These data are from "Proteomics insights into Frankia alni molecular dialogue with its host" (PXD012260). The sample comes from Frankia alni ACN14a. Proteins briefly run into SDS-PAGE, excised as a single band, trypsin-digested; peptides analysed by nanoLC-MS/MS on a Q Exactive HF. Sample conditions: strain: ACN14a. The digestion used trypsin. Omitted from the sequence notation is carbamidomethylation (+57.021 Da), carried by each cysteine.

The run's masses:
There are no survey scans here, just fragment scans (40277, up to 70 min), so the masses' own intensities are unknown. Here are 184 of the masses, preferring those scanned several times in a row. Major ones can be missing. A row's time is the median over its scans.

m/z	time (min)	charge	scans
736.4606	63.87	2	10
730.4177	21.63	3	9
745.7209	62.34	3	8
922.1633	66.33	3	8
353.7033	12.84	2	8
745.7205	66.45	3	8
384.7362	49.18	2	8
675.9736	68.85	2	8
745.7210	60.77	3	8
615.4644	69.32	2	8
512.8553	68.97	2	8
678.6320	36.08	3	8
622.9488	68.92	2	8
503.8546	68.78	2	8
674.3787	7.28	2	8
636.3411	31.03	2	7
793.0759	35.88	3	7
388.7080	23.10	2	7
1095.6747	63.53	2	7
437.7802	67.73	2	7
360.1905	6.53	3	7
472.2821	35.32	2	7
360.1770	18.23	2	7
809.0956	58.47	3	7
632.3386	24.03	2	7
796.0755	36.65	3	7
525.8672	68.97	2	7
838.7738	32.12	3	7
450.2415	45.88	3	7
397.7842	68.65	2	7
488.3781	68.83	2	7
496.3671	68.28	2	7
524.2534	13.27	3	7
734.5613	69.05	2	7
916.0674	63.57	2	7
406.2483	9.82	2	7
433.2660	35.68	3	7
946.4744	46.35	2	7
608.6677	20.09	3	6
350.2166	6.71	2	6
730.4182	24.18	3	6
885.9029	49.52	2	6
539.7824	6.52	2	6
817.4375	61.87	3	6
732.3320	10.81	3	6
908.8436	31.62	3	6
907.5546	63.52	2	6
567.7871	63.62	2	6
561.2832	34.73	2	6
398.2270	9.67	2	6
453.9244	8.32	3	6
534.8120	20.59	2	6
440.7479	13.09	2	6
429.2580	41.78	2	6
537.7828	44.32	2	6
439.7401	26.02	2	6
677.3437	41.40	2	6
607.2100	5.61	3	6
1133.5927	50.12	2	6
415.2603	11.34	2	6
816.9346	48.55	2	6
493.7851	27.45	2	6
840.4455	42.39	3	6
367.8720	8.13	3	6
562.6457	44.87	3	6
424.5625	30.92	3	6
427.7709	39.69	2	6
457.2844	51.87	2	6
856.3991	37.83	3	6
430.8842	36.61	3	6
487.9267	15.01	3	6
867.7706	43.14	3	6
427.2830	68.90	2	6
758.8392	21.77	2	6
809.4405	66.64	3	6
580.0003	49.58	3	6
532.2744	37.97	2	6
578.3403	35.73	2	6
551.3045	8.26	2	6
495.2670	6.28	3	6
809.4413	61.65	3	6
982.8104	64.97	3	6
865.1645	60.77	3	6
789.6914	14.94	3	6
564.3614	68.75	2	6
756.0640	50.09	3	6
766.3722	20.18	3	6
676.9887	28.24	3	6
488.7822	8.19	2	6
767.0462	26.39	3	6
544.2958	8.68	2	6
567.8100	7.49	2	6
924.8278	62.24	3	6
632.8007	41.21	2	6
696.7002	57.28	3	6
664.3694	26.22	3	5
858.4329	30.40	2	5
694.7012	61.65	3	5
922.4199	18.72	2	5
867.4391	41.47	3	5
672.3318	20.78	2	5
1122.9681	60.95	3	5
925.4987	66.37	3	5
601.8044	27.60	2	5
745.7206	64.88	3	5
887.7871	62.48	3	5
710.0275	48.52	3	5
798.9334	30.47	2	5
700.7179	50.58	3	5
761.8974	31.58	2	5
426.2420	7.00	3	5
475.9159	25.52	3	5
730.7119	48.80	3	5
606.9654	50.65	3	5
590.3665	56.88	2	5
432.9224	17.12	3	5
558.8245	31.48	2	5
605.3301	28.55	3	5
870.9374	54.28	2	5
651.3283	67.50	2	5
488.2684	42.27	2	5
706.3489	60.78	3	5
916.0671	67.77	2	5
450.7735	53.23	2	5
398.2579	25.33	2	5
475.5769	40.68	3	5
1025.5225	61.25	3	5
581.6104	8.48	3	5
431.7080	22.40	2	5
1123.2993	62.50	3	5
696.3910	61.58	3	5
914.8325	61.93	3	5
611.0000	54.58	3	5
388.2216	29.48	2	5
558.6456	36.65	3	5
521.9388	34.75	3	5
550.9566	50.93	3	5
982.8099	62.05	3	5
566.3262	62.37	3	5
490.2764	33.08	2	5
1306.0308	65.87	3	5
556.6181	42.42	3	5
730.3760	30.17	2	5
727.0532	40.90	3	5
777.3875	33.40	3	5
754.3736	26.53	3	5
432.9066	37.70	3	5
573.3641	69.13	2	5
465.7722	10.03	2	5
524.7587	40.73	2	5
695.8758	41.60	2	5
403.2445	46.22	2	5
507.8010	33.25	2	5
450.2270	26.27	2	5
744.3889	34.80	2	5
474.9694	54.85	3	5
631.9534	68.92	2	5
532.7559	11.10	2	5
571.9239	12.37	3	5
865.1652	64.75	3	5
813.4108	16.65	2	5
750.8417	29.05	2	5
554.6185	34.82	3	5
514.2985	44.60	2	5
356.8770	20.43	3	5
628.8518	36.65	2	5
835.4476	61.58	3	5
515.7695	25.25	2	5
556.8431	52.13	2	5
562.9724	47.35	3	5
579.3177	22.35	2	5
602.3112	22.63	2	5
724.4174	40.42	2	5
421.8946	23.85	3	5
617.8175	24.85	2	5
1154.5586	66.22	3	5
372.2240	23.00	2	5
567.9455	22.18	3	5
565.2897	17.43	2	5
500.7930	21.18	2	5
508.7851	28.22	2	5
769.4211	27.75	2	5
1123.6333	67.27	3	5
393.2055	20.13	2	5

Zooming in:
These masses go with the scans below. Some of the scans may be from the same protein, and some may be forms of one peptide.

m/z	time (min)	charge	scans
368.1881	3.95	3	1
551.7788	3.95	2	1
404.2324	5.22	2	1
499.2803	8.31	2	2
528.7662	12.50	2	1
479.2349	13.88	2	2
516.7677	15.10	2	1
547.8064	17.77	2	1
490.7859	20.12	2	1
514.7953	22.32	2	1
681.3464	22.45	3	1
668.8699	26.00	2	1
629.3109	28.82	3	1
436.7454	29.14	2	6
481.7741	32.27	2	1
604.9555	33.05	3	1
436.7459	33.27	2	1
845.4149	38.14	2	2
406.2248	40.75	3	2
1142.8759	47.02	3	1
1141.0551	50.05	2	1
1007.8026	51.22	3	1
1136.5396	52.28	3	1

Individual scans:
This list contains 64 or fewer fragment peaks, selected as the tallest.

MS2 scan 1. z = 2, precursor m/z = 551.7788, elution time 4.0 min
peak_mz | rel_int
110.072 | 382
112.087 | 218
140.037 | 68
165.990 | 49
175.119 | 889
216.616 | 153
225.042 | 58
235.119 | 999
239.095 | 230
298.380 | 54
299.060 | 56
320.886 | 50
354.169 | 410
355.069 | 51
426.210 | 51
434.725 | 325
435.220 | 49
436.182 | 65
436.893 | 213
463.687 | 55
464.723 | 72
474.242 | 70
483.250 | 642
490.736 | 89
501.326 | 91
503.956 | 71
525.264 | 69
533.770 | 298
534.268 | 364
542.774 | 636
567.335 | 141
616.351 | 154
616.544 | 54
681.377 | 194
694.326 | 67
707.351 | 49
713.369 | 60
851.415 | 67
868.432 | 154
Assignments: [(110.072, "imm. H"), (112.087, "imm. R-NH3"), (175.119, "y1"), (235.119, "b2"), (354.169, "b3-H2O"), (426.210, "y7-NH3++"), (434.725, "y7++"), (464.723, "b8++"), (474.242, "y8-H2O++"), (483.250, "y8++"), (501.326, "y4"), (542.774, "parent-H2O++"), (616.351, "y5"), (713.369, "y6-H2O"), (851.415, "y7-NH3"), (868.432, "y7")]
Match: HPHDDGLRR
P(correct): 0.98
Close rivals: none
From: Transcriptional regulator (FRAAL2174, Q0RNR3)

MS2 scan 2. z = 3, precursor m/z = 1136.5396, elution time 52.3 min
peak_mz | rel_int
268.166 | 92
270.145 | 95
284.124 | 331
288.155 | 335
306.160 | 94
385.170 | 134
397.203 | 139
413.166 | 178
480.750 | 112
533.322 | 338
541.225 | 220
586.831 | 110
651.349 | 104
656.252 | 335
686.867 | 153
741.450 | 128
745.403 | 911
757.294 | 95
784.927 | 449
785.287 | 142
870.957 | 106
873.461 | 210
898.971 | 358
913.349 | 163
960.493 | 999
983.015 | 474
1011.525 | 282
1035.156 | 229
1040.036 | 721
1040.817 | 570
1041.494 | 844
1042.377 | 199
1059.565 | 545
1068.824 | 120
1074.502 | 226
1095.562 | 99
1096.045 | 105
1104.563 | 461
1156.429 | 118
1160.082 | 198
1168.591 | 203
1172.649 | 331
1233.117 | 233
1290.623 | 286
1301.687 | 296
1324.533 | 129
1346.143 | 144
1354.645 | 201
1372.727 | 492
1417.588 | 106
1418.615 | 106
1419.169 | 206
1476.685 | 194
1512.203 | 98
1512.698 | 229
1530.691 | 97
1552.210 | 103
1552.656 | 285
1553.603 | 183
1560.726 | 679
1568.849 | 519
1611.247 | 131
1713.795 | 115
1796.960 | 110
Assignments: [(268.166, "internal PVA"), (270.145, "b3-H2O"), (284.124, "internal PAD"), (288.155, "b3"), (306.160, "y2"), (385.170, "internal TPAD"), (413.166, "internal PADE"), (480.750, "y8++"), (533.322, "y4"), (541.225, "internal PADEQ"), (586.831, "y10++"), (651.349, "y11++"), (656.252, "internal PADEQD"), (686.867, "y12++"), (745.403, "y6"), (784.927, "y14++"), (873.461, "y7"), (898.971, "y17++"), (960.493, "y8"), (983.015, "y19++"), (1011.525, "y20++"), (1040.036, "y21++"), (1040.817, "y30+++"), (1059.565, "y9"), (1074.502, "y31+++"), (1095.562, "y22-H2O++"), (1096.045, "y22-NH3++"), (1104.563, "y22++"), (1160.082, "y23-NH3++"), (1168.591, "y23++"), (1172.649, "y10"), (1233.117, "y24++"), (1290.623, "y25++"), (1301.687, "y11"), (1346.143, "y26-NH3++"), (1354.645, "y26++"), (1372.727, "y12"), (1419.169, "y27++"), (1476.685, "y28++"), (1512.203, "y29++"), (1512.698, "y29++ isotope"), (1552.210, "y30-NH3++"), (1560.726, "y30++"), (1568.849, "y14"), (1611.247, "y31++")]
Match: SVTPADEQDEQEGGPAGGNPVAELVSQPDKVMR
P(correct): 0.99
Close rivals: none
From: Bacterial proteasome activator (FRAAL6599, Q0RBG4)

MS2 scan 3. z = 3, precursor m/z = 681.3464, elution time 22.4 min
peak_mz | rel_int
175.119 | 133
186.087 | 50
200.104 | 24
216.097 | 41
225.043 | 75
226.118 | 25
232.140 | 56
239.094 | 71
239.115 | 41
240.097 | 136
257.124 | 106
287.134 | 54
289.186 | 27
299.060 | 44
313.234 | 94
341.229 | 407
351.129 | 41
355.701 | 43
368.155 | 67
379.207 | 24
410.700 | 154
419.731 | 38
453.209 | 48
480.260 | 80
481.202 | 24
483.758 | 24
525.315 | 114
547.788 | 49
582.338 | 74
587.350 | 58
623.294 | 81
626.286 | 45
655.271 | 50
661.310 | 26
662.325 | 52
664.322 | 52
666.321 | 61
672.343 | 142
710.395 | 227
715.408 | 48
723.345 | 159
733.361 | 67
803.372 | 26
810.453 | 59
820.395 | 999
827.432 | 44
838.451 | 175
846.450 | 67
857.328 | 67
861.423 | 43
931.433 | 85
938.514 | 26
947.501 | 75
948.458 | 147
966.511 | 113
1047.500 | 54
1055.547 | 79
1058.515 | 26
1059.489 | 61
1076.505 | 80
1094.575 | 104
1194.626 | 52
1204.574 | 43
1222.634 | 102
Assignments: [(175.119, "y1"), (186.087, "internal GQ"), (226.118, "internal QP"), (232.140, "y2"), (257.124, "internal QQ"), (313.234, "a3"), (341.229, "b3"), (355.701, "b7++"), (379.207, "y3"), (410.700, "y8++"), (419.731, "b8++"), (480.260, "y4"), (483.758, "b9++"), (525.315, "b5"), (547.788, "b10++"), (582.338, "b6"), (626.286, "internal PSGQQQ"), (666.321, "y6"), (710.395, "b7"), (723.345, "y7"), (803.372, "y8-NH3"), (810.453, "a8"), (820.395, "y8"), (838.451, "b8"), (931.433, "y9-NH3"), (938.514, "a9"), (948.458, "y9"), (966.511, "b9"), (1058.515, "y10-H2O"), (1059.489, "y10-NH3"), (1076.505, "y10"), (1094.575, "b10"), (1204.574, "y11"), (1222.634, "b11")]
Match: RALPSGQQQQQPGGETFGR
P(correct): 0.99
Close rivals: none
From: Bacterial proteasome activator (FRAAL6599, Q0RBG4)
Likely co-fragmented peptide: QSAQTMQGQLAAK [z=2] - b2 216.097, b3 287.134, y3 289.186, y6 587.350, y7 715.408, y8 846.450, y9 947.501

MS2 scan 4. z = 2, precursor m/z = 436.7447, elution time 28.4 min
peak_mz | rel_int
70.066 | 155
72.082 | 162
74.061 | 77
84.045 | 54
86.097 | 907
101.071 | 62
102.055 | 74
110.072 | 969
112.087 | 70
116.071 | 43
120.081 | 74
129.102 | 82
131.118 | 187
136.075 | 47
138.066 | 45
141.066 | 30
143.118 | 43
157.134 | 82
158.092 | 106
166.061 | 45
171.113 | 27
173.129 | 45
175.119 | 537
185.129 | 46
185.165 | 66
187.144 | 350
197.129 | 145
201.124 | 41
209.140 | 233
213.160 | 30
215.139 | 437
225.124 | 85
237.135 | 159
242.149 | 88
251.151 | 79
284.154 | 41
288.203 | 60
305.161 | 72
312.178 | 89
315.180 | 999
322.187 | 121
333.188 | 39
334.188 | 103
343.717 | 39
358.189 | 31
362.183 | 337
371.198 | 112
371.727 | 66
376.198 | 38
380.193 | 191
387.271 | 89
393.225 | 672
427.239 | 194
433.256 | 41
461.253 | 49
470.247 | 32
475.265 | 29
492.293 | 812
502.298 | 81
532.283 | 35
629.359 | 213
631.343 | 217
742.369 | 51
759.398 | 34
Assignments: [(72.082, "imm. V"), (84.045, "imm. E-H2O"), (86.097, "imm. L/I"), (101.071, "imm. Q"), (102.055, "imm. E"), (112.087, "imm. R-NH3"), (158.092, "y1-NH3"), (175.119, "y1"), (225.124, "b2-NH3"), (242.149, "b2"), (288.203, "y2"), (387.271, "y3"), (502.298, "y4"), (631.343, "y5"), (742.369, "y6-NH3"), (759.398, "y6")]
Match: LQEDVLR
P(correct): 0.98
Close rivals: none
From: Transcriptional regulator (FRAAL2174, Q0RNR3)

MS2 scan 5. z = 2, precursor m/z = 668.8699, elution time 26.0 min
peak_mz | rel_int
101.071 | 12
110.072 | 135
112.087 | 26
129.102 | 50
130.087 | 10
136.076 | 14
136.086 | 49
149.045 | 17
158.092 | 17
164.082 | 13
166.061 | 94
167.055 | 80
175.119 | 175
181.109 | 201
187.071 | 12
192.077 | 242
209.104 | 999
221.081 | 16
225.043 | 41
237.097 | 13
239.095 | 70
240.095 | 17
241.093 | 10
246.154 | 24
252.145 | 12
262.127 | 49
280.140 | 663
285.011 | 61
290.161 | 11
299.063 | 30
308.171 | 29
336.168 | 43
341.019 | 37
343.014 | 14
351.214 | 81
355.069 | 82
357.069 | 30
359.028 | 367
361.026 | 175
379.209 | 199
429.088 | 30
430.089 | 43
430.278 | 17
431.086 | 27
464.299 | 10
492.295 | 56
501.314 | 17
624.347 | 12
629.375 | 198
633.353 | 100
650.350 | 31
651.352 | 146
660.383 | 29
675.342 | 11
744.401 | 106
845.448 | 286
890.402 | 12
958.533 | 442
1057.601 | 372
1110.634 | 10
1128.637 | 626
Assignments: [(101.071, "imm. Q"), (110.072, "imm. H"), (112.087, "imm. R-NH3"), (158.092, "y1-NH3"), (175.119, "y1"), (181.109, "a2"), (209.104, "b2"), (246.154, "y2"), (252.145, "a3"), (262.127, "b3-H2O"), (280.140, "b3"), (308.171, "internal HAV"), (351.214, "a4"), (379.209, "b4"), (430.278, "y4"), (464.299, "a5"), (492.295, "b5"), (501.314, "y5"), (624.347, "y12-H2O++"), (629.375, "y6"), (633.353, "y12++"), (744.401, "y7"), (845.448, "y8"), (958.533, "y9"), (1057.601, "y10"), (1110.634, "y11-H2O"), (1128.637, "y11")]
Match: AHAVLTDQAALAR
P(correct): 0.99
Close rivals: none
From: Transcriptional regulator (FRAAL2174, Q0RNR3)

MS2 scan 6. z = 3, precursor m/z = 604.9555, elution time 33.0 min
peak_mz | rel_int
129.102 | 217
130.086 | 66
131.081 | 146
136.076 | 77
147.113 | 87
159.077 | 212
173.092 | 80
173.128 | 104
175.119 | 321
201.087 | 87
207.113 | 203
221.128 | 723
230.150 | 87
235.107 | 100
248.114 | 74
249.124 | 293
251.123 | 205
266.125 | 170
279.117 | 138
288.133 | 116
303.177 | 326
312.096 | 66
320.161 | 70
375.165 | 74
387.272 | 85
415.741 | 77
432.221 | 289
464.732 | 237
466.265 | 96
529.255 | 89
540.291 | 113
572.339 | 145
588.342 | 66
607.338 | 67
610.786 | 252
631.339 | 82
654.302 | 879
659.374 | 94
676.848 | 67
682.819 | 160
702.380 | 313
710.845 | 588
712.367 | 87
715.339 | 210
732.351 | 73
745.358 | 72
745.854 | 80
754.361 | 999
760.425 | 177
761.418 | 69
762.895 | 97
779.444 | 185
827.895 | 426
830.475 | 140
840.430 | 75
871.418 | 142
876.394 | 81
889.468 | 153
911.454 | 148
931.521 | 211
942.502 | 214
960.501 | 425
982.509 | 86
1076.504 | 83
Assignments: [(131.081, "a2"), (136.076, "imm. Y"), (159.077, "b2"), (175.119, "y1"), (207.113, "internal SF-CO"), (235.107, "internal SF"), (288.133, "b3-H2O"), (303.177, "y2"), (375.165, "b4-H2O"), (432.221, "y3"), (464.732, "y8++"), (529.255, "y9++"), (610.786, "y10++"), (654.302, "y11++"), (710.845, "y12++"), (715.339, "y6"), (745.358, "y13-H2O++"), (745.854, "y13-NH3++"), (754.361, "y13++"), (827.895, "y14++"), (871.418, "y15++")]
Match: ASFSLSYEGRPADEQR
P(correct): 0.99
Close rivals: none
From: Transcriptional regulator (FRAAL2174, Q0RNR3)
Likely co-fragmented peptide: MFTKAEDVLR [z=2] - b2 279.117, y3 387.272, y5 631.339, y6 702.380, y7 830.475, y8 931.521

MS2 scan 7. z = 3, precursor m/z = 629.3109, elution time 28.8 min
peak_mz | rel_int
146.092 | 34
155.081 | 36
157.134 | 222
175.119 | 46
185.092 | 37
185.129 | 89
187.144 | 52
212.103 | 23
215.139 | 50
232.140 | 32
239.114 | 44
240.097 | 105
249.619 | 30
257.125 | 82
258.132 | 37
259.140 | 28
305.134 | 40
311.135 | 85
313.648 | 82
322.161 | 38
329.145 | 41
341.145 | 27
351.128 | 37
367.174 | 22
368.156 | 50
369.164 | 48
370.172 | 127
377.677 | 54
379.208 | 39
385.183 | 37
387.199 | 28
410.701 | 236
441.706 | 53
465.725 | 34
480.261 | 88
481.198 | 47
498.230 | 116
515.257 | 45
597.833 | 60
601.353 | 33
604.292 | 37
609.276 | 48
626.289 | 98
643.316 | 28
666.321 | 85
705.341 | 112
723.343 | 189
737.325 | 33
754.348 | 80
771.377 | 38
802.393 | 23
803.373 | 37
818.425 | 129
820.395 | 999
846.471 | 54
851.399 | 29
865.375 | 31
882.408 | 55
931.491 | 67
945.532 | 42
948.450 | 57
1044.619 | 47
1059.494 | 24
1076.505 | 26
Compared with scan 3, the neutral mass is about 156.11 Da lighter. Shared peaks include scan 3's y3, y4, y6, y7, y8, y8++, y9 and y10. Moved by the same mass: scan 3's b3 to 185.129 (b2 here).
Assignments: [(155.081, "internal PG"), (157.134, "a2"), (175.119, "y1"), (185.092, "internal PS"), (185.129, "b2"), (212.103, "internal PGG"), (232.140, "y2"), (257.125, "internal QQ"), (341.145, "internal PGGE"), (370.172, "internal PSGQ"), (379.208, "y3"), (385.183, "internal QQQ"), (410.701, "y8++"), (465.725, "y9-H2O++"), (480.261, "y4"), (498.230, "internal PSGQQ"), (626.289, "internal PSGQQQ"), (666.321, "y6"), (723.343, "y7"), (802.393, "y8-H2O"), (803.373, "y8-NH3"), (820.395, "y8"), (851.399, "y16++"), (948.450, "y9"), (1059.494, "y10-NH3"), (1076.505, "y10")]
Match: ALPSGQQQQQPGGETFGR
P(correct): 0.99
Close rivals: none
From: Bacterial proteasome activator (FRAAL6599, Q0RBG4)

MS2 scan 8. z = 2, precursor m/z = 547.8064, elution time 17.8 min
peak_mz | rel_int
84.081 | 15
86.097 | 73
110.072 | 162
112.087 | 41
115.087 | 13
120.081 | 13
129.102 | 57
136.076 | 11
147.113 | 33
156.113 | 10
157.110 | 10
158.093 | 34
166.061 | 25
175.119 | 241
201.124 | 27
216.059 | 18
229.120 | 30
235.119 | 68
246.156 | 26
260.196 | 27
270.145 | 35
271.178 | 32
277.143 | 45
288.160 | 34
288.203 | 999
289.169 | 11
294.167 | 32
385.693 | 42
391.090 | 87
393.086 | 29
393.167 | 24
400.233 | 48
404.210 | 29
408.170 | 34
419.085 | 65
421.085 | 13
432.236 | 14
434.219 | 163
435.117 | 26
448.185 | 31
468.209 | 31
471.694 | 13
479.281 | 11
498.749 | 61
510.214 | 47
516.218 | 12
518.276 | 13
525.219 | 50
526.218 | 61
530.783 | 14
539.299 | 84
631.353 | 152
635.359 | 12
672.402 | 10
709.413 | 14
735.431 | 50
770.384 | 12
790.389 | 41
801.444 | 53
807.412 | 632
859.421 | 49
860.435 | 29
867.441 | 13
Assignments: [(86.097, "imm. L/I"), (110.072, "imm. H"), (112.087, "imm. R-NH3"), (157.110, "y1-H2O"), (158.093, "y1-NH3"), (175.119, "y1"), (201.124, "internal EV-CO"), (229.120, "internal EV"), (271.178, "y2-NH3"), (277.143, "b2-NH3"), (288.203, "y2"), (294.167, "b2"), (404.210, "b7++"), (479.281, "y8++"), (539.299, "parent-NH3++"), (635.359, "b5"), (672.402, "y6"), (790.389, "b7-NH3"), (801.444, "y7"), (807.412, "b7")]
Match: HREVIGDLR
P(correct): 0.99
Close rivals: none
From: Transcriptional regulator (FRAAL2174, Q0RNR3)

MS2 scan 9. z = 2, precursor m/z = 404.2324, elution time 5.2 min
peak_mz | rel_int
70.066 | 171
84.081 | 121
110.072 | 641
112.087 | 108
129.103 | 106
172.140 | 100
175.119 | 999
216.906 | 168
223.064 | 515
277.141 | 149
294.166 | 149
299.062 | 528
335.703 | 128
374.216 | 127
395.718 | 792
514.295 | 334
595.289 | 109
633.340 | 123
Assignments: no assignments
Match: unassigned

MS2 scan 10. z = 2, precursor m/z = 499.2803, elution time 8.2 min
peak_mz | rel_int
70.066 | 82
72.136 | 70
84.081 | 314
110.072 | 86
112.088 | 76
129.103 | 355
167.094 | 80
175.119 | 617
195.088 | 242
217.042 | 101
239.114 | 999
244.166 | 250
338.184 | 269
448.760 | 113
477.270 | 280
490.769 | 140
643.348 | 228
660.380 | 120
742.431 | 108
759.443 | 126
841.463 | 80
Assignments: [(110.072, "imm. H"), (112.088, "imm. R-NH3"), (175.119, "y1"), (239.114, "b2"), (338.184, "b3"), (448.760, "y7++"), (490.769, "parent-NH3++"), (643.348, "y5-NH3"), (660.380, "y5"), (742.431, "y6-NH3"), (759.443, "y6")]
Match: THVSELRR
P(correct): 0.99
Close rivals: none
From: Transcriptional regulator (FRAAL2174, Q0RNR3)

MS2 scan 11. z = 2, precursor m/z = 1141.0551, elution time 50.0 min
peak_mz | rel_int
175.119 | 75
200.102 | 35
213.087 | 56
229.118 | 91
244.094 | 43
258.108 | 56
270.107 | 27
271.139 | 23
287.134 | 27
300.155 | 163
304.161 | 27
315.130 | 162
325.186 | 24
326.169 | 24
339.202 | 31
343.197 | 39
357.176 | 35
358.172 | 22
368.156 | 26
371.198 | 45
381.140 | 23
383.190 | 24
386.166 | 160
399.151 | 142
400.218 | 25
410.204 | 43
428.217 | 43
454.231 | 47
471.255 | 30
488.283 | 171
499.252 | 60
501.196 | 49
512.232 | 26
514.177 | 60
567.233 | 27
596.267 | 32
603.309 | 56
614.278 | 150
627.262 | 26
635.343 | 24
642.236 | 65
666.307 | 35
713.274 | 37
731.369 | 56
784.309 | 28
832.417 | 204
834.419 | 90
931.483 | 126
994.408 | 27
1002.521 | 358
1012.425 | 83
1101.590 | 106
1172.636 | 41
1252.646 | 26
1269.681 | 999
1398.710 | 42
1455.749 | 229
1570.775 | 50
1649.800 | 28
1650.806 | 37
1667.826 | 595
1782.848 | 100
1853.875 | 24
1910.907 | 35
Assignments: [(175.119, "y1"), (200.102, "internal AAG"), (213.087, "internal DP"), (229.118, "b2"), (244.094, "internal QD"), (258.108, "internal DAA"), (270.107, "internal PDG"), (271.139, "internal AAGA"), (287.134, "y2-NH3"), (300.155, "b3"), (304.161, "y2"), (315.130, "internal QDA"), (339.202, "internal PAVA"), (399.151, "internal ADPD"), (400.218, "y3-NH3"), (410.204, "b5-H2O"), (428.217, "b5"), (471.255, "y4-NH3"), (488.283, "y4"), (499.252, "b6"), (596.267, "b7-H2O"), (603.309, "y5"), (614.278, "b7"), (635.343, "y12++"), (731.369, "y6"), (832.417, "y7"), (834.419, "y16++"), (931.483, "y8"), (994.408, "b11-H2O"), (1002.521, "y9"), (1012.425, "b11"), (1101.590, "y10"), (1172.636, "y11"), (1252.646, "y12-NH3"), (1269.681, "y12"), (1398.710, "y13"), (1455.749, "y14"), (1570.775, "y15"), (1649.800, "y16-H2O"), (1650.806, "y16-NH3"), (1667.826, "y16"), (1782.848, "y17"), (1853.875, "y18"), (1910.907, "y19")]
Match: LDAAGADPDGEPAVAVTQDALER
P(correct): 0.99
Close rivals: none
From: Transcriptional regulator (FRAAL2174, Q0RNR3)

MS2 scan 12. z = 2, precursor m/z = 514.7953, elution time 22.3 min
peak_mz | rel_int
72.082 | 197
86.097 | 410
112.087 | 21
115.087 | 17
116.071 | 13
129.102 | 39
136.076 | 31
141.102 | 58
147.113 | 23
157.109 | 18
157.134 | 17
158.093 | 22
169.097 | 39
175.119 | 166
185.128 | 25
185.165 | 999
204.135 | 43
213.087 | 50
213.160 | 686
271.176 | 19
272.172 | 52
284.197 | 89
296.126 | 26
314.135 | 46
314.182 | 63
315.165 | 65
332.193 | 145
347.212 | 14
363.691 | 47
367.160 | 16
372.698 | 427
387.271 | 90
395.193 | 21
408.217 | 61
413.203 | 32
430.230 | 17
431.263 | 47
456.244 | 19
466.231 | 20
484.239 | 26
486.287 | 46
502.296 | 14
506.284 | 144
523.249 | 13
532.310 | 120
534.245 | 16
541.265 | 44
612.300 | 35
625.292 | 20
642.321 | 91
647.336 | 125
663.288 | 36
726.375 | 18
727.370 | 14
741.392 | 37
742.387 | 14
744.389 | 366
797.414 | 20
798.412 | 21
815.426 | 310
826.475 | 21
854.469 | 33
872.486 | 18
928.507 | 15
Assignments: [(72.082, "imm. V"), (86.097, "imm. L/I"), (129.102, "y1-H2O"), (141.102, "internal AP-CO"), (147.113, "y1"), (157.134, "internal IA-CO"), (169.097, "internal AP"), (185.128, "internal IA"), (185.165, "a2"), (204.135, "y2"), (213.087, "internal PD"), (213.160, "b2"), (284.197, "b3"), (296.126, "internal PDT-H2O"), (314.135, "internal PDT"), (314.182, "y3-H2O"), (315.165, "y3-NH3"), (332.193, "y3"), (363.691, "y7-H2O++"), (372.698, "y7++"), (408.217, "y8++"), (413.203, "internal PDTV"), (431.263, "y4"), (456.244, "y9-NH3++"), (532.310, "y5"), (541.265, "internal PDTVQ"), (647.336, "y6"), (726.375, "y7-H2O"), (727.370, "y7-NH3"), (744.389, "y7"), (797.414, "y8-H2O"), (798.412, "y8-H2O isotope"), (815.426, "y8"), (928.507, "y9")]
Match: VIAPDTVQGK via the M+1 peak
P(correct): 0.90
Close rivals: none
From: Branched-chain amino acid ABC transporter (FRAAL0725, Q0RSR2)
Likely co-fragmented peptide: RLQEDVLR [z=2] - y1 175.119, y3 387.271, y4 502.296, b5 642.321, b6 741.392, b7 854.469, y7 872.486

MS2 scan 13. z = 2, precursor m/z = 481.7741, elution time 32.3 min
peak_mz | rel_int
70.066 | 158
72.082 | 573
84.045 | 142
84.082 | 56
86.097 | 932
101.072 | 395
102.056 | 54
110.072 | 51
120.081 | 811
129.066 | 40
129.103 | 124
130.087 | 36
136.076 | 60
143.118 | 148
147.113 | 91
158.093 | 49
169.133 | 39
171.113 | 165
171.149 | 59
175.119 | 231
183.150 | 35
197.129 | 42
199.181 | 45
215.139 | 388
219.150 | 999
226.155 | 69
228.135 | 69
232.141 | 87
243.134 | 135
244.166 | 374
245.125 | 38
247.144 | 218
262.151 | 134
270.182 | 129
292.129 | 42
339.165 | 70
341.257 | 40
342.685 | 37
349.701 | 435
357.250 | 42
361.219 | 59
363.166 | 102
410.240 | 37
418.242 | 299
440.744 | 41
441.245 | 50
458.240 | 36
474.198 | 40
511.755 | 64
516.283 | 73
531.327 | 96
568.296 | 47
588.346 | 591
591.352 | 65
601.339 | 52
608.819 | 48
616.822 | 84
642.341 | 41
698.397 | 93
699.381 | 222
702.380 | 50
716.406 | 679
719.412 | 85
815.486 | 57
Assignments: [(72.082, "imm. V"), (84.045, "imm. Q-NH3"), (86.097, "imm. L/I"), (101.072, "imm. Q"), (120.081, "imm. F"), (143.118, "internal GL-CO"), (158.093, "y1-NH3"), (171.113, "internal GL"), (175.119, "y1"), (219.150, "a2"), (228.135, "internal VQ"), (245.125, "y2-NH3"), (247.144, "b2"), (262.151, "y2"), (270.182, "internal LGV"), (349.701, "y7-H2O++"), (361.219, "y3"), (418.242, "y4"), (531.327, "y5"), (588.346, "y6"), (698.397, "y7-H2O"), (699.381, "y7-NH3"), (716.406, "y7")]
Match: FVQGLGVSR
P(correct): 0.99
Close rivals: none
From: Transcriptional regulator (FRAAL2174, Q0RNR3)

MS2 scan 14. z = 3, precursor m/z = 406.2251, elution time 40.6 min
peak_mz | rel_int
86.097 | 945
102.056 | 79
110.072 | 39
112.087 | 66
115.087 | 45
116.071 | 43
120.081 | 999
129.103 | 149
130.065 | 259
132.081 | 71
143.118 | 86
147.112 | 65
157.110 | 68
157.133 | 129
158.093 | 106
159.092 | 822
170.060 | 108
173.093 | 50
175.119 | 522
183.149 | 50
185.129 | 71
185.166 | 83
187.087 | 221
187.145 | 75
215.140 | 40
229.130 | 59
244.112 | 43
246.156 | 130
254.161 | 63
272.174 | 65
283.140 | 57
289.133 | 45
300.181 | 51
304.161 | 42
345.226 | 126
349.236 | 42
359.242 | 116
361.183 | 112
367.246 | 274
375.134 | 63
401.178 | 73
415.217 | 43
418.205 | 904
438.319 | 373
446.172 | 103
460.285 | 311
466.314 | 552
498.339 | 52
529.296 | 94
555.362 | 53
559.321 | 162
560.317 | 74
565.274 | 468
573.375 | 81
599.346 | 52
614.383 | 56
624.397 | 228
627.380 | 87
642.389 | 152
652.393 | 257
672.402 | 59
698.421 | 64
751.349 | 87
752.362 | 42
Assignments: [(86.097, "imm. L/I"), (102.056, "imm. E"), (112.087, "imm. R-NH3"), (120.081, "imm. F"), (157.110, "y1-H2O"), (158.093, "y1-NH3"), (159.092, "imm. W"), (175.119, "y1"), (254.161, "b2"), (283.140, "y5++"), (304.161, "y2"), (349.236, "b3-H2O"), (361.183, "y3"), (367.246, "b3"), (401.178, "y4-NH3"), (418.205, "y4"), (438.319, "a4"), (466.314, "b4"), (565.274, "y5"), (624.397, "a5"), (652.393, "b5"), (751.349, "y6")]
Match: RPLVWFGGER
P(correct): 0.99
Close rivals: none
From: Transcriptional regulator (FRAAL2174, Q0RNR3)
Likely co-fragmented peptide: KVTAELLTLAR [z=3] - y2 246.156, y3 359.242, y4 460.285, b5 529.296, y5 573.375

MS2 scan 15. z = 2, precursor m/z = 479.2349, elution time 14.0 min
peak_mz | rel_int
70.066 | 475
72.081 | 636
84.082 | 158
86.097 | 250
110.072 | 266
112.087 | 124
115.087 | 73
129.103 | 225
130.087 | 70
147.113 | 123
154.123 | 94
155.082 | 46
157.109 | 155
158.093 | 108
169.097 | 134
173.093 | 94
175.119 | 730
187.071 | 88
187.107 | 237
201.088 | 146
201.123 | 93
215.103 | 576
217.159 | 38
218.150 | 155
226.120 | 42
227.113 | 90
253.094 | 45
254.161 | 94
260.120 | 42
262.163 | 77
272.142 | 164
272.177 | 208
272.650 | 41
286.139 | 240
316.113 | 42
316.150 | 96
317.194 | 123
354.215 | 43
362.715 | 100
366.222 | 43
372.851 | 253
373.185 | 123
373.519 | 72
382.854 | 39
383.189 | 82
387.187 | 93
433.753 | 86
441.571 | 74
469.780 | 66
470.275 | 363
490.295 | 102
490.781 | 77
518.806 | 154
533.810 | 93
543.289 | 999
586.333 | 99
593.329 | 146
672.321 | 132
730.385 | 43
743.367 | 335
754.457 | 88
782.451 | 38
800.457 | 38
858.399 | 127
Assignments: [(70.066, "imm. P"), (72.081, "imm. V"), (112.087, "imm. R-NH3"), (157.109, "y1-H2O"), (158.093, "y1-NH3"), (173.093, "internal AE-CO"), (175.119, "y1"), (187.071, "internal DA"), (187.107, "a2"), (201.088, "internal AE"), (215.103, "b2"), (286.139, "b3"), (316.113, "internal DAE"), (317.194, "y3"), (543.289, "y5"), (743.367, "y7"), (858.399, "y8")]
Match: VDAEPEAAR
P(correct): 0.99
Close rivals: none
From: Transcriptional regulator (FRAAL2174, Q0RNR3)

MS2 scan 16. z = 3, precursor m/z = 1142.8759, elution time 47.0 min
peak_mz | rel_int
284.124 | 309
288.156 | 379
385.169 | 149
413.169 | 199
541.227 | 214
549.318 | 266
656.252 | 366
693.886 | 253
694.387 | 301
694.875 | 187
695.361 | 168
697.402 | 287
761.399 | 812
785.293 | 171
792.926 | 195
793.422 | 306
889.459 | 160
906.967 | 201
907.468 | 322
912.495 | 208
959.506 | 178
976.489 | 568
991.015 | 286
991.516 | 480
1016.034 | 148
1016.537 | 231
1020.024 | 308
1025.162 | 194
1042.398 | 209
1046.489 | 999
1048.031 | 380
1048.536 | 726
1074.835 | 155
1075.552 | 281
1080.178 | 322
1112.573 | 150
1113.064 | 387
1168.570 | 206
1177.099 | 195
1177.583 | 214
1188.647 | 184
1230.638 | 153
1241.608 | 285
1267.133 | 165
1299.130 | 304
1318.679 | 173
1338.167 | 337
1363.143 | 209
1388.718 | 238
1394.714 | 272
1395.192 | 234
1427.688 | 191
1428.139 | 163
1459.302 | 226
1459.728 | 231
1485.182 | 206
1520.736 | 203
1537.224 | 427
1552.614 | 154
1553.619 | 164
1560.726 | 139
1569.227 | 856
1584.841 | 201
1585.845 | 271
Assignments: [(284.124, "internal PAD"), (288.156, "b3"), (413.169, "internal PADE"), (541.227, "internal PADEQ"), (549.318, "y4"), (656.252, "internal PADEQD"), (694.875, "y12++"), (697.402, "y6-CH4SO"), (761.399, "y6"), (792.926, "y14++"), (793.422, "y14++ isotope"), (889.459, "y7"), (907.468, "y17++"), (912.495, "y8-CH4SO"), (959.506, "y19-CH4SO++"), (976.489, "y8"), (991.516, "y19++"), (1016.537, "y21-CH4SO++"), (1020.024, "y20++"), (1046.489, "y30+++"), (1048.536, "y21++"), (1075.552, "y9"), (1080.178, "y31+++"), (1113.064, "y22++"), (1168.570, "y23-NH3++"), (1177.099, "y23++"), (1188.647, "y10"), (1241.608, "y24++"), (1299.130, "y25++"), (1363.143, "y26++"), (1388.718, "y12"), (1427.688, "y27++"), (1485.182, "y28++"), (1537.224, "y30-CH4SO++"), (1560.726, "y30-NH3++"), (1569.227, "y30++"), (1584.841, "y14"), (1585.845, "y14 isotope")]
Match: SVTPADEQDEQEGGPAGGN(+0.98)PVAELVSQPDKVM(+15.99)R via the M+2 peak
P(correct): 0.60
Close rivals: SVTPADEQDEQ(+0.98)EGGPAGGNPVAELVSQPDKVM(+15.99)R via the M+2 peak [0.25]
From: Bacterial proteasome activator (FRAAL6599, Q0RBG4)

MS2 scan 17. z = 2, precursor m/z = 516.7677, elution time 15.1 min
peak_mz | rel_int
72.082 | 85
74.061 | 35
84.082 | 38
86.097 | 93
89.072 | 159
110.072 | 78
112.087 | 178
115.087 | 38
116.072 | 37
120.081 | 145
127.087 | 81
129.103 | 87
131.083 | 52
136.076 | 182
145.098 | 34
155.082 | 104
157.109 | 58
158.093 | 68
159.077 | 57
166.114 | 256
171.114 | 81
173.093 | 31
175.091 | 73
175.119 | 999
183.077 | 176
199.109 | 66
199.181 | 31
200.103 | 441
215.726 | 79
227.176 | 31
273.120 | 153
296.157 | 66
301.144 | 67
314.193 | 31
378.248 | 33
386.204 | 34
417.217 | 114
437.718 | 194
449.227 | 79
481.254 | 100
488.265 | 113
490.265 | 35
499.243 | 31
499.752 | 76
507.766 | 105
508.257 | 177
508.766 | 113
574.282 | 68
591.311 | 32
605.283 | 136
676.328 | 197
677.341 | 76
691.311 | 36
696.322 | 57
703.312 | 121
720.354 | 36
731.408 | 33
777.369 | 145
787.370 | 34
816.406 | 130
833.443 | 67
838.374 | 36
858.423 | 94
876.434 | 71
Assignments: [(86.097, "imm. L/I"), (112.087, "imm. R-NH3"), (157.109, "y1-H2O"), (158.093, "y1-NH3"), (175.119, "y1"), (183.077, "b2-NH3"), (200.103, "b2"), (296.157, "y4++"), (314.193, "y2-NH3"), (417.217, "y6++"), (481.254, "y7++"), (507.766, "parent-H2O++"), (508.257, "parent-NH3++"), (574.282, "y4-NH3"), (591.311, "y4"), (703.312, "y5-NH3"), (720.354, "y5"), (816.406, "y6-NH3"), (833.443, "y6"), (858.423, "b7")]
Match: AQLEEMRR
P(correct): 0.99
Close rivals: none
From: Bacterial proteasome activator (FRAAL6599, Q0RBG4)

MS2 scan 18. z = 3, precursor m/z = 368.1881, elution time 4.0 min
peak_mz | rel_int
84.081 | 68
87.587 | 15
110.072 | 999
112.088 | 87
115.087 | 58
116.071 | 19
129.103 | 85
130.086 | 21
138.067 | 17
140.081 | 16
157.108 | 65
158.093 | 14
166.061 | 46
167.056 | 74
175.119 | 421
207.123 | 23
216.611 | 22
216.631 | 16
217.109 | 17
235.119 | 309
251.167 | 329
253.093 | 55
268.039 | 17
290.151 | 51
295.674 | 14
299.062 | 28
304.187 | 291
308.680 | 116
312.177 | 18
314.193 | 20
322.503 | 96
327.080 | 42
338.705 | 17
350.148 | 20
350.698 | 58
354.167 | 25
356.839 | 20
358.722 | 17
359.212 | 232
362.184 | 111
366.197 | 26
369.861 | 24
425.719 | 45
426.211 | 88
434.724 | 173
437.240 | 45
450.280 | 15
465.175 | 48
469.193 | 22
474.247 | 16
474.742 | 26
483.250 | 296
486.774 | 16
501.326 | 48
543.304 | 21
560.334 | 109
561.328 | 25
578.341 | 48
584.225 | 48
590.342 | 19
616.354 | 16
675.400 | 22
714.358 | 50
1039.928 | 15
The same neutral mass as scan 1, in a different charge state and at about the same time. Recurring here: that scan's b2, y1, y4, y5, y7++ and y8++.
Assignments: [(110.072, "imm. H"), (112.088, "imm. R-NH3"), (157.108, "y1-H2O"), (158.093, "y1-NH3"), (175.119, "y1"), (207.123, "a2"), (217.109, "b2-H2O"), (235.119, "b2"), (251.167, "y4++"), (253.093, "internal HD"), (290.151, "y7+++"), (308.680, "y5++"), (314.193, "y2-NH3"), (322.503, "y8+++"), (350.148, "internal PHD"), (354.167, "b3-H2O"), (362.184, "parent-H2O+++"), (366.197, "y6++"), (425.719, "y7-H2O++"), (426.211, "y7-NH3++"), (434.724, "y7++"), (465.175, "internal PHDD"), (469.193, "b4-H2O"), (474.247, "y8-H2O++"), (474.742, "y8-NH3++"), (483.250, "y8++"), (501.326, "y4"), (584.225, "b5-H2O"), (616.354, "y5"), (714.358, "y6-NH3")]
Match: HPHDDGLRR
P(correct): 0.99
Close rivals: none
From: Transcriptional regulator (FRAAL2174, Q0RNR3)

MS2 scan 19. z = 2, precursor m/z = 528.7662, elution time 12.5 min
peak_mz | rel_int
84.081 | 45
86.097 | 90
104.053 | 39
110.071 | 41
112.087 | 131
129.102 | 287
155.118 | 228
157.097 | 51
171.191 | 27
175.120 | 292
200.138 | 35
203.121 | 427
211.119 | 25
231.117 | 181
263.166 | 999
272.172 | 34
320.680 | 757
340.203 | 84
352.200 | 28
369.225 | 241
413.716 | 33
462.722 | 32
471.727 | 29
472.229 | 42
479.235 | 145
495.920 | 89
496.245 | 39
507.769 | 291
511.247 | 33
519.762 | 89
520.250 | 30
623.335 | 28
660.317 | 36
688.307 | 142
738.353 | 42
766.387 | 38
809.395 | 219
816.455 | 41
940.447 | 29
Assignments: [(104.053, "imm. M"), (112.087, "imm. R-NH3"), (175.120, "y1"), (203.121, "a2"), (231.117, "b2"), (263.166, "y4++"), (272.172, "y2"), (320.680, "y5++"), (352.200, "y3-NH3"), (369.225, "y3"), (413.716, "y7++"), (479.235, "y8++"), (519.762, "parent-H2O++"), (520.250, "parent-NH3++"), (623.335, "y5-NH3"), (660.317, "a6"), (688.307, "b6"), (738.353, "y6-NH3"), (809.395, "y7-NH3"), (940.447, "y8-NH3")]
Match: VMADDRPPR
P(correct): 0.99
Close rivals: none
From: Transcriptional regulator (FRAAL2174, Q0RNR3)

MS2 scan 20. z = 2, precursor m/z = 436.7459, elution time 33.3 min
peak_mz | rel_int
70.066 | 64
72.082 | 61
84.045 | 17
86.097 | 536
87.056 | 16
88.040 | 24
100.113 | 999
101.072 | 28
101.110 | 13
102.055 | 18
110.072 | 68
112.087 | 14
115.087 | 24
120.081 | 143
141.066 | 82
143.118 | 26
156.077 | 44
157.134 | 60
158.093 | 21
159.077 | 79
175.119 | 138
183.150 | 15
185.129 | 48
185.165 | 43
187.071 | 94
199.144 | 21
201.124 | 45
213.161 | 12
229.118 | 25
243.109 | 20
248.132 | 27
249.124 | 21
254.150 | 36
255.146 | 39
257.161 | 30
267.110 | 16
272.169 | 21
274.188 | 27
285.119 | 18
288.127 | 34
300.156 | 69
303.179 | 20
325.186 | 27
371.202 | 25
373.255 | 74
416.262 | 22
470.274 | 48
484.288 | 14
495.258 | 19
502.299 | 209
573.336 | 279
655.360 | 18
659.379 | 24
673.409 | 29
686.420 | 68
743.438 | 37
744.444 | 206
Assignments: [(72.082, "imm. V"), (84.045, "imm. E-H2O"), (86.097, "imm. L/I"), (88.040, "imm. D"), (102.055, "imm. E"), (112.087, "imm. R-NH3"), (158.093, "y1-NH3"), (159.077, "a2"), (175.119, "y1"), (187.071, "b2"), (257.161, "y2-NH3"), (274.188, "y2"), (300.156, "b3"), (373.255, "y3"), (484.288, "y4-H2O"), (502.299, "y4"), (573.336, "y5"), (686.420, "y6")]
Match: ADLAEVVR
P(correct): 0.99
Close rivals: none
From: Transcriptional regulator (FRAAL2174, Q0RNR3)

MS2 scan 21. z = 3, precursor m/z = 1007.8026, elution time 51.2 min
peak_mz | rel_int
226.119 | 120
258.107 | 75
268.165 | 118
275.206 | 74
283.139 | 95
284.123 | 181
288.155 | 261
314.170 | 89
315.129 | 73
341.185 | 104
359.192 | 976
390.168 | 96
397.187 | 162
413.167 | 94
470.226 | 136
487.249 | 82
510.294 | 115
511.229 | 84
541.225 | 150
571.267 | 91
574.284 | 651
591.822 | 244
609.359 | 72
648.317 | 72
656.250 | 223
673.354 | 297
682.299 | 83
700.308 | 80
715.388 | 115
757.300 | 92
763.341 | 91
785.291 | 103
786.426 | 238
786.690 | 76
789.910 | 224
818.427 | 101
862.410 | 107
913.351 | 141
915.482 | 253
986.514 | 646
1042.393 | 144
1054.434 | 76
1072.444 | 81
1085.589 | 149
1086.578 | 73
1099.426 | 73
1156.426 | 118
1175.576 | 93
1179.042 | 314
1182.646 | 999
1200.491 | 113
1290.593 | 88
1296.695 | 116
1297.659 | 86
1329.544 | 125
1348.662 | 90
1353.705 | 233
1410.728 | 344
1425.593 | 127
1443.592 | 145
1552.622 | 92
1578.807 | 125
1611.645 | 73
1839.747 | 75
Against scan 2, the neutral mass is about 386.21 Da lighter. The peaks in common include scan 2's b3. Moved by the same mass: that scan's y6 to 359.192 (y3 here), y7 to 487.249 (y4 here), y8 to 574.284 (y5 here), y9 to 673.354 (y6 here), y10 to 786.426 (y7 here).
Assignments: [(226.119, "internal QP"), (258.107, "internal EQ"), (268.165, "internal PVA"), (283.139, "internal GGPA"), (284.123, "internal PAD"), (288.155, "b3"), (314.170, "internal AEL"), (315.129, "internal QEG"), (341.185, "y3-H2O"), (359.192, "y3"), (413.167, "internal PADE"), (470.226, "y4-NH3"), (487.249, "y4"), (510.294, "internal PVAEL"), (541.225, "internal PADEQ"), (571.267, "b6"), (574.284, "y5"), (591.822, "y11++"), (609.359, "internal PVAELV"), (656.250, "internal PADEQD"), (673.354, "y6"), (682.299, "b7-H2O"), (700.308, "b7"), (786.426, "y7"), (789.910, "y16++"), (818.427, "y17++"), (915.482, "y8"), (986.514, "y9"), (1054.434, "b10-H2O"), (1072.444, "b10"), (1085.589, "y10"), (1182.646, "y11"), (1200.491, "b11"), (1296.695, "y12"), (1329.544, "b12"), (1353.705, "y13"), (1410.728, "y14"), (1425.593, "b14-H2O"), (1443.592, "b14"), (1578.807, "y16"), (1611.645, "b16"), (1839.747, "b19")]
Match: SVTPADEQDEQEGGPAGGNPVAELVSQPDK
P(correct): 0.99
Close rivals: none
From: Bacterial proteasome activator (FRAAL6599, Q0RBG4)

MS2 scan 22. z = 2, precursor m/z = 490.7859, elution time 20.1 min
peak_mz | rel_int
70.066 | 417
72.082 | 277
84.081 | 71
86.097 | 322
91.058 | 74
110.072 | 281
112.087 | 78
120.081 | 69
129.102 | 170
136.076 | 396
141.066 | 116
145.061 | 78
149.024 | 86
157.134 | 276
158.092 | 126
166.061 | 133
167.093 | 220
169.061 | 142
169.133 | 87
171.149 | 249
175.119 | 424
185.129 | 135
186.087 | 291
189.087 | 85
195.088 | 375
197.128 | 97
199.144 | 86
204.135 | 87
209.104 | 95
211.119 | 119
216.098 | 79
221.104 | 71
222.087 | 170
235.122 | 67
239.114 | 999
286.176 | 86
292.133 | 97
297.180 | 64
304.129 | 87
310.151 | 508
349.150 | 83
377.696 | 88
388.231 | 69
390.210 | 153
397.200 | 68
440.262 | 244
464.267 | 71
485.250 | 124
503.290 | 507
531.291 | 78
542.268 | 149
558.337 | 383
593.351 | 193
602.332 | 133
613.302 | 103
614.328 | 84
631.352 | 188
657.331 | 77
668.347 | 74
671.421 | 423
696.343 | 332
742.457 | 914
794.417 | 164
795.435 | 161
Assignments: [(86.097, "imm. L/I"), (110.072, "imm. H"), (112.087, "imm. R-NH3"), (157.134, "internal AL-CO"), (158.092, "y1-NH3"), (175.119, "y1"), (185.129, "internal AL"), (209.104, "internal HA"), (211.119, "a2"), (221.104, "b2-H2O"), (239.114, "b2"), (310.151, "b3"), (388.231, "y4"), (440.262, "y9++"), (558.337, "y6"), (671.421, "y7"), (742.457, "y8")]
Match: THALGLAAAR
P(correct): 0.99
Close rivals: none
From: Transcriptional regulator (FRAAL2174, Q0RNR3)

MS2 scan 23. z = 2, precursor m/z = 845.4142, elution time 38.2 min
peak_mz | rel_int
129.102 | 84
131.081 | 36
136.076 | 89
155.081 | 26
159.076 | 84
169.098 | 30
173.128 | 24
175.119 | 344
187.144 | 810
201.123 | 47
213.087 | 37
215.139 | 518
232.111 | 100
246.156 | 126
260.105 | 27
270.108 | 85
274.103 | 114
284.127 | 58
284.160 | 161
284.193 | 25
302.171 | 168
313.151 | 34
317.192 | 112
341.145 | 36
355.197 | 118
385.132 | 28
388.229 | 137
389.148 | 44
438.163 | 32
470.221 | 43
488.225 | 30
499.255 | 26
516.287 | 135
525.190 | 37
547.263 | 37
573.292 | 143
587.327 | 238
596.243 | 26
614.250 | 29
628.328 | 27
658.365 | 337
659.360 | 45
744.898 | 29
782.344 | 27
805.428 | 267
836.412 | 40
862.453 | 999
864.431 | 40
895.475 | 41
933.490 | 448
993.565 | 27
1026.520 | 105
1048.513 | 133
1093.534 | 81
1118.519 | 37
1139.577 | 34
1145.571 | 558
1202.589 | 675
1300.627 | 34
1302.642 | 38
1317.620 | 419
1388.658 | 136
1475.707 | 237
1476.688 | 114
Assignments: [(131.081, "internal SA-CO"), (155.081, "internal GP"), (159.076, "internal SA"), (173.128, "internal LS-CO"), (175.119, "y1"), (187.144, "a2"), (201.123, "internal LS"), (213.087, "internal PD"), (215.139, "b2"), (246.156, "y2"), (270.108, "internal DGP"), (274.103, "internal SAD"), (284.127, "internal PDA"), (284.160, "b3-H2O"), (302.171, "b3"), (317.192, "y3"), (341.145, "internal ADGP"), (355.197, "b4-H2O"), (385.132, "internal DGPD"), (388.229, "y4"), (470.221, "b5-H2O"), (499.255, "y5-NH3"), (516.287, "y5"), (573.292, "y12++"), (587.327, "y6"), (658.365, "y7"), (805.428, "y8"), (836.412, "parent-H2O++"), (862.453, "y9"), (933.490, "y10"), (1048.513, "y11"), (1145.571, "y12"), (1202.589, "y13"), (1317.620, "y14"), (1388.658, "y15"), (1475.707, "y16")]
Match: TLSADGPDAGFAAQAAAR
P(correct): 0.99
Close rivals: none
From: Transcriptional regulator (FRAAL2174, Q0RNR3)

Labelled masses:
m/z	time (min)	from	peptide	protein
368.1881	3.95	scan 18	HPHDDGLRR	Transcriptional regulator (Q0RNR3)
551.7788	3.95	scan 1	HPHDDGLRR	Transcriptional regulator (Q0RNR3)
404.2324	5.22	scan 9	unknown	-
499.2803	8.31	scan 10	THVSELRR	Transcriptional regulator (Q0RNR3)
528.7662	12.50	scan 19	VMADDRPPR	Transcriptional regulator (Q0RNR3)
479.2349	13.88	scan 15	VDAEPEAAR	Transcriptional regulator (Q0RNR3)
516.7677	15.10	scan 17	AQLEEMRR	Bacterial proteasome activator (Q0RBG4)
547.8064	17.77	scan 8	HREVIGDLR	Transcriptional regulator (Q0RNR3)
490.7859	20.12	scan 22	THALGLAAAR	Transcriptional regulator (Q0RNR3)
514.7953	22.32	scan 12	VIAPDTVQGK via the M+1 peak	Branched-chain amino acid ABC transporter (Q0RSR2)
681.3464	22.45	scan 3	RALPSGQQQQQPGGETFGR	Bacterial proteasome activator (Q0RBG4)
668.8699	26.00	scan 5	AHAVLTDQAALAR	Transcriptional regulator (Q0RNR3)
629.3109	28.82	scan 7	ALPSGQQQQQPGGETFGR	Bacterial proteasome activator (Q0RBG4)
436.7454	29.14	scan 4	LQEDVLR	Transcriptional regulator (Q0RNR3)
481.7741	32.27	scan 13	FVQGLGVSR	Transcriptional regulator (Q0RNR3)
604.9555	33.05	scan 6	ASFSLSYEGRPADEQR	Transcriptional regulator (Q0RNR3)
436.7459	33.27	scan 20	ADLAEVVR	Transcriptional regulator (Q0RNR3)
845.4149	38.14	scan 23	TLSADGPDAGFAAQAAAR	Transcriptional regulator (Q0RNR3)
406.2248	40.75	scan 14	RPLVWFGGER	Transcriptional regulator (Q0RNR3)
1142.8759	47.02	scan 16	SVTPADEQDEQEGGPAGGN(+0.98)PVAELVSQPDKVM(+15.99)R via the M+2 peak (uncertain)	Bacterial proteasome activator (Q0RBG4)
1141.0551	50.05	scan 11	LDAAGADPDGEPAVAVTQDALER	Transcriptional regulator (Q0RNR3)
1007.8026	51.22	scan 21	SVTPADEQDEQEGGPAGGNPVAELVSQPDK	Bacterial proteasome activator (Q0RBG4)
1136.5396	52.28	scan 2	SVTPADEQDEQEGGPAGGNPVAELVSQPDKVMR	Bacterial proteasome activator (Q0RBG4)

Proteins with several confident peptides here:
- Scans 1, 4, 5, 6, 8, 10, 11, 13, 14, 15, 18, 19, 20, 22 and 23: 14 peptides of Transcriptional regulator (FRAAL2174, Q0RNR3). These scans cover residues 70-86, 181-189, 195-203, 242-248, 294-306, 360-368, 455-463, 517-532, 705-722, 726-743, 785-794 and 825-847 of its 1326 residues.
- Scans 2, 3, 7, 16, 17 and 21: 5 peptides of Bacterial proteasome activator (FRAAL6599, Q0RBG4). These scans cover residues 32-64 and 161-187 of its 191 residues.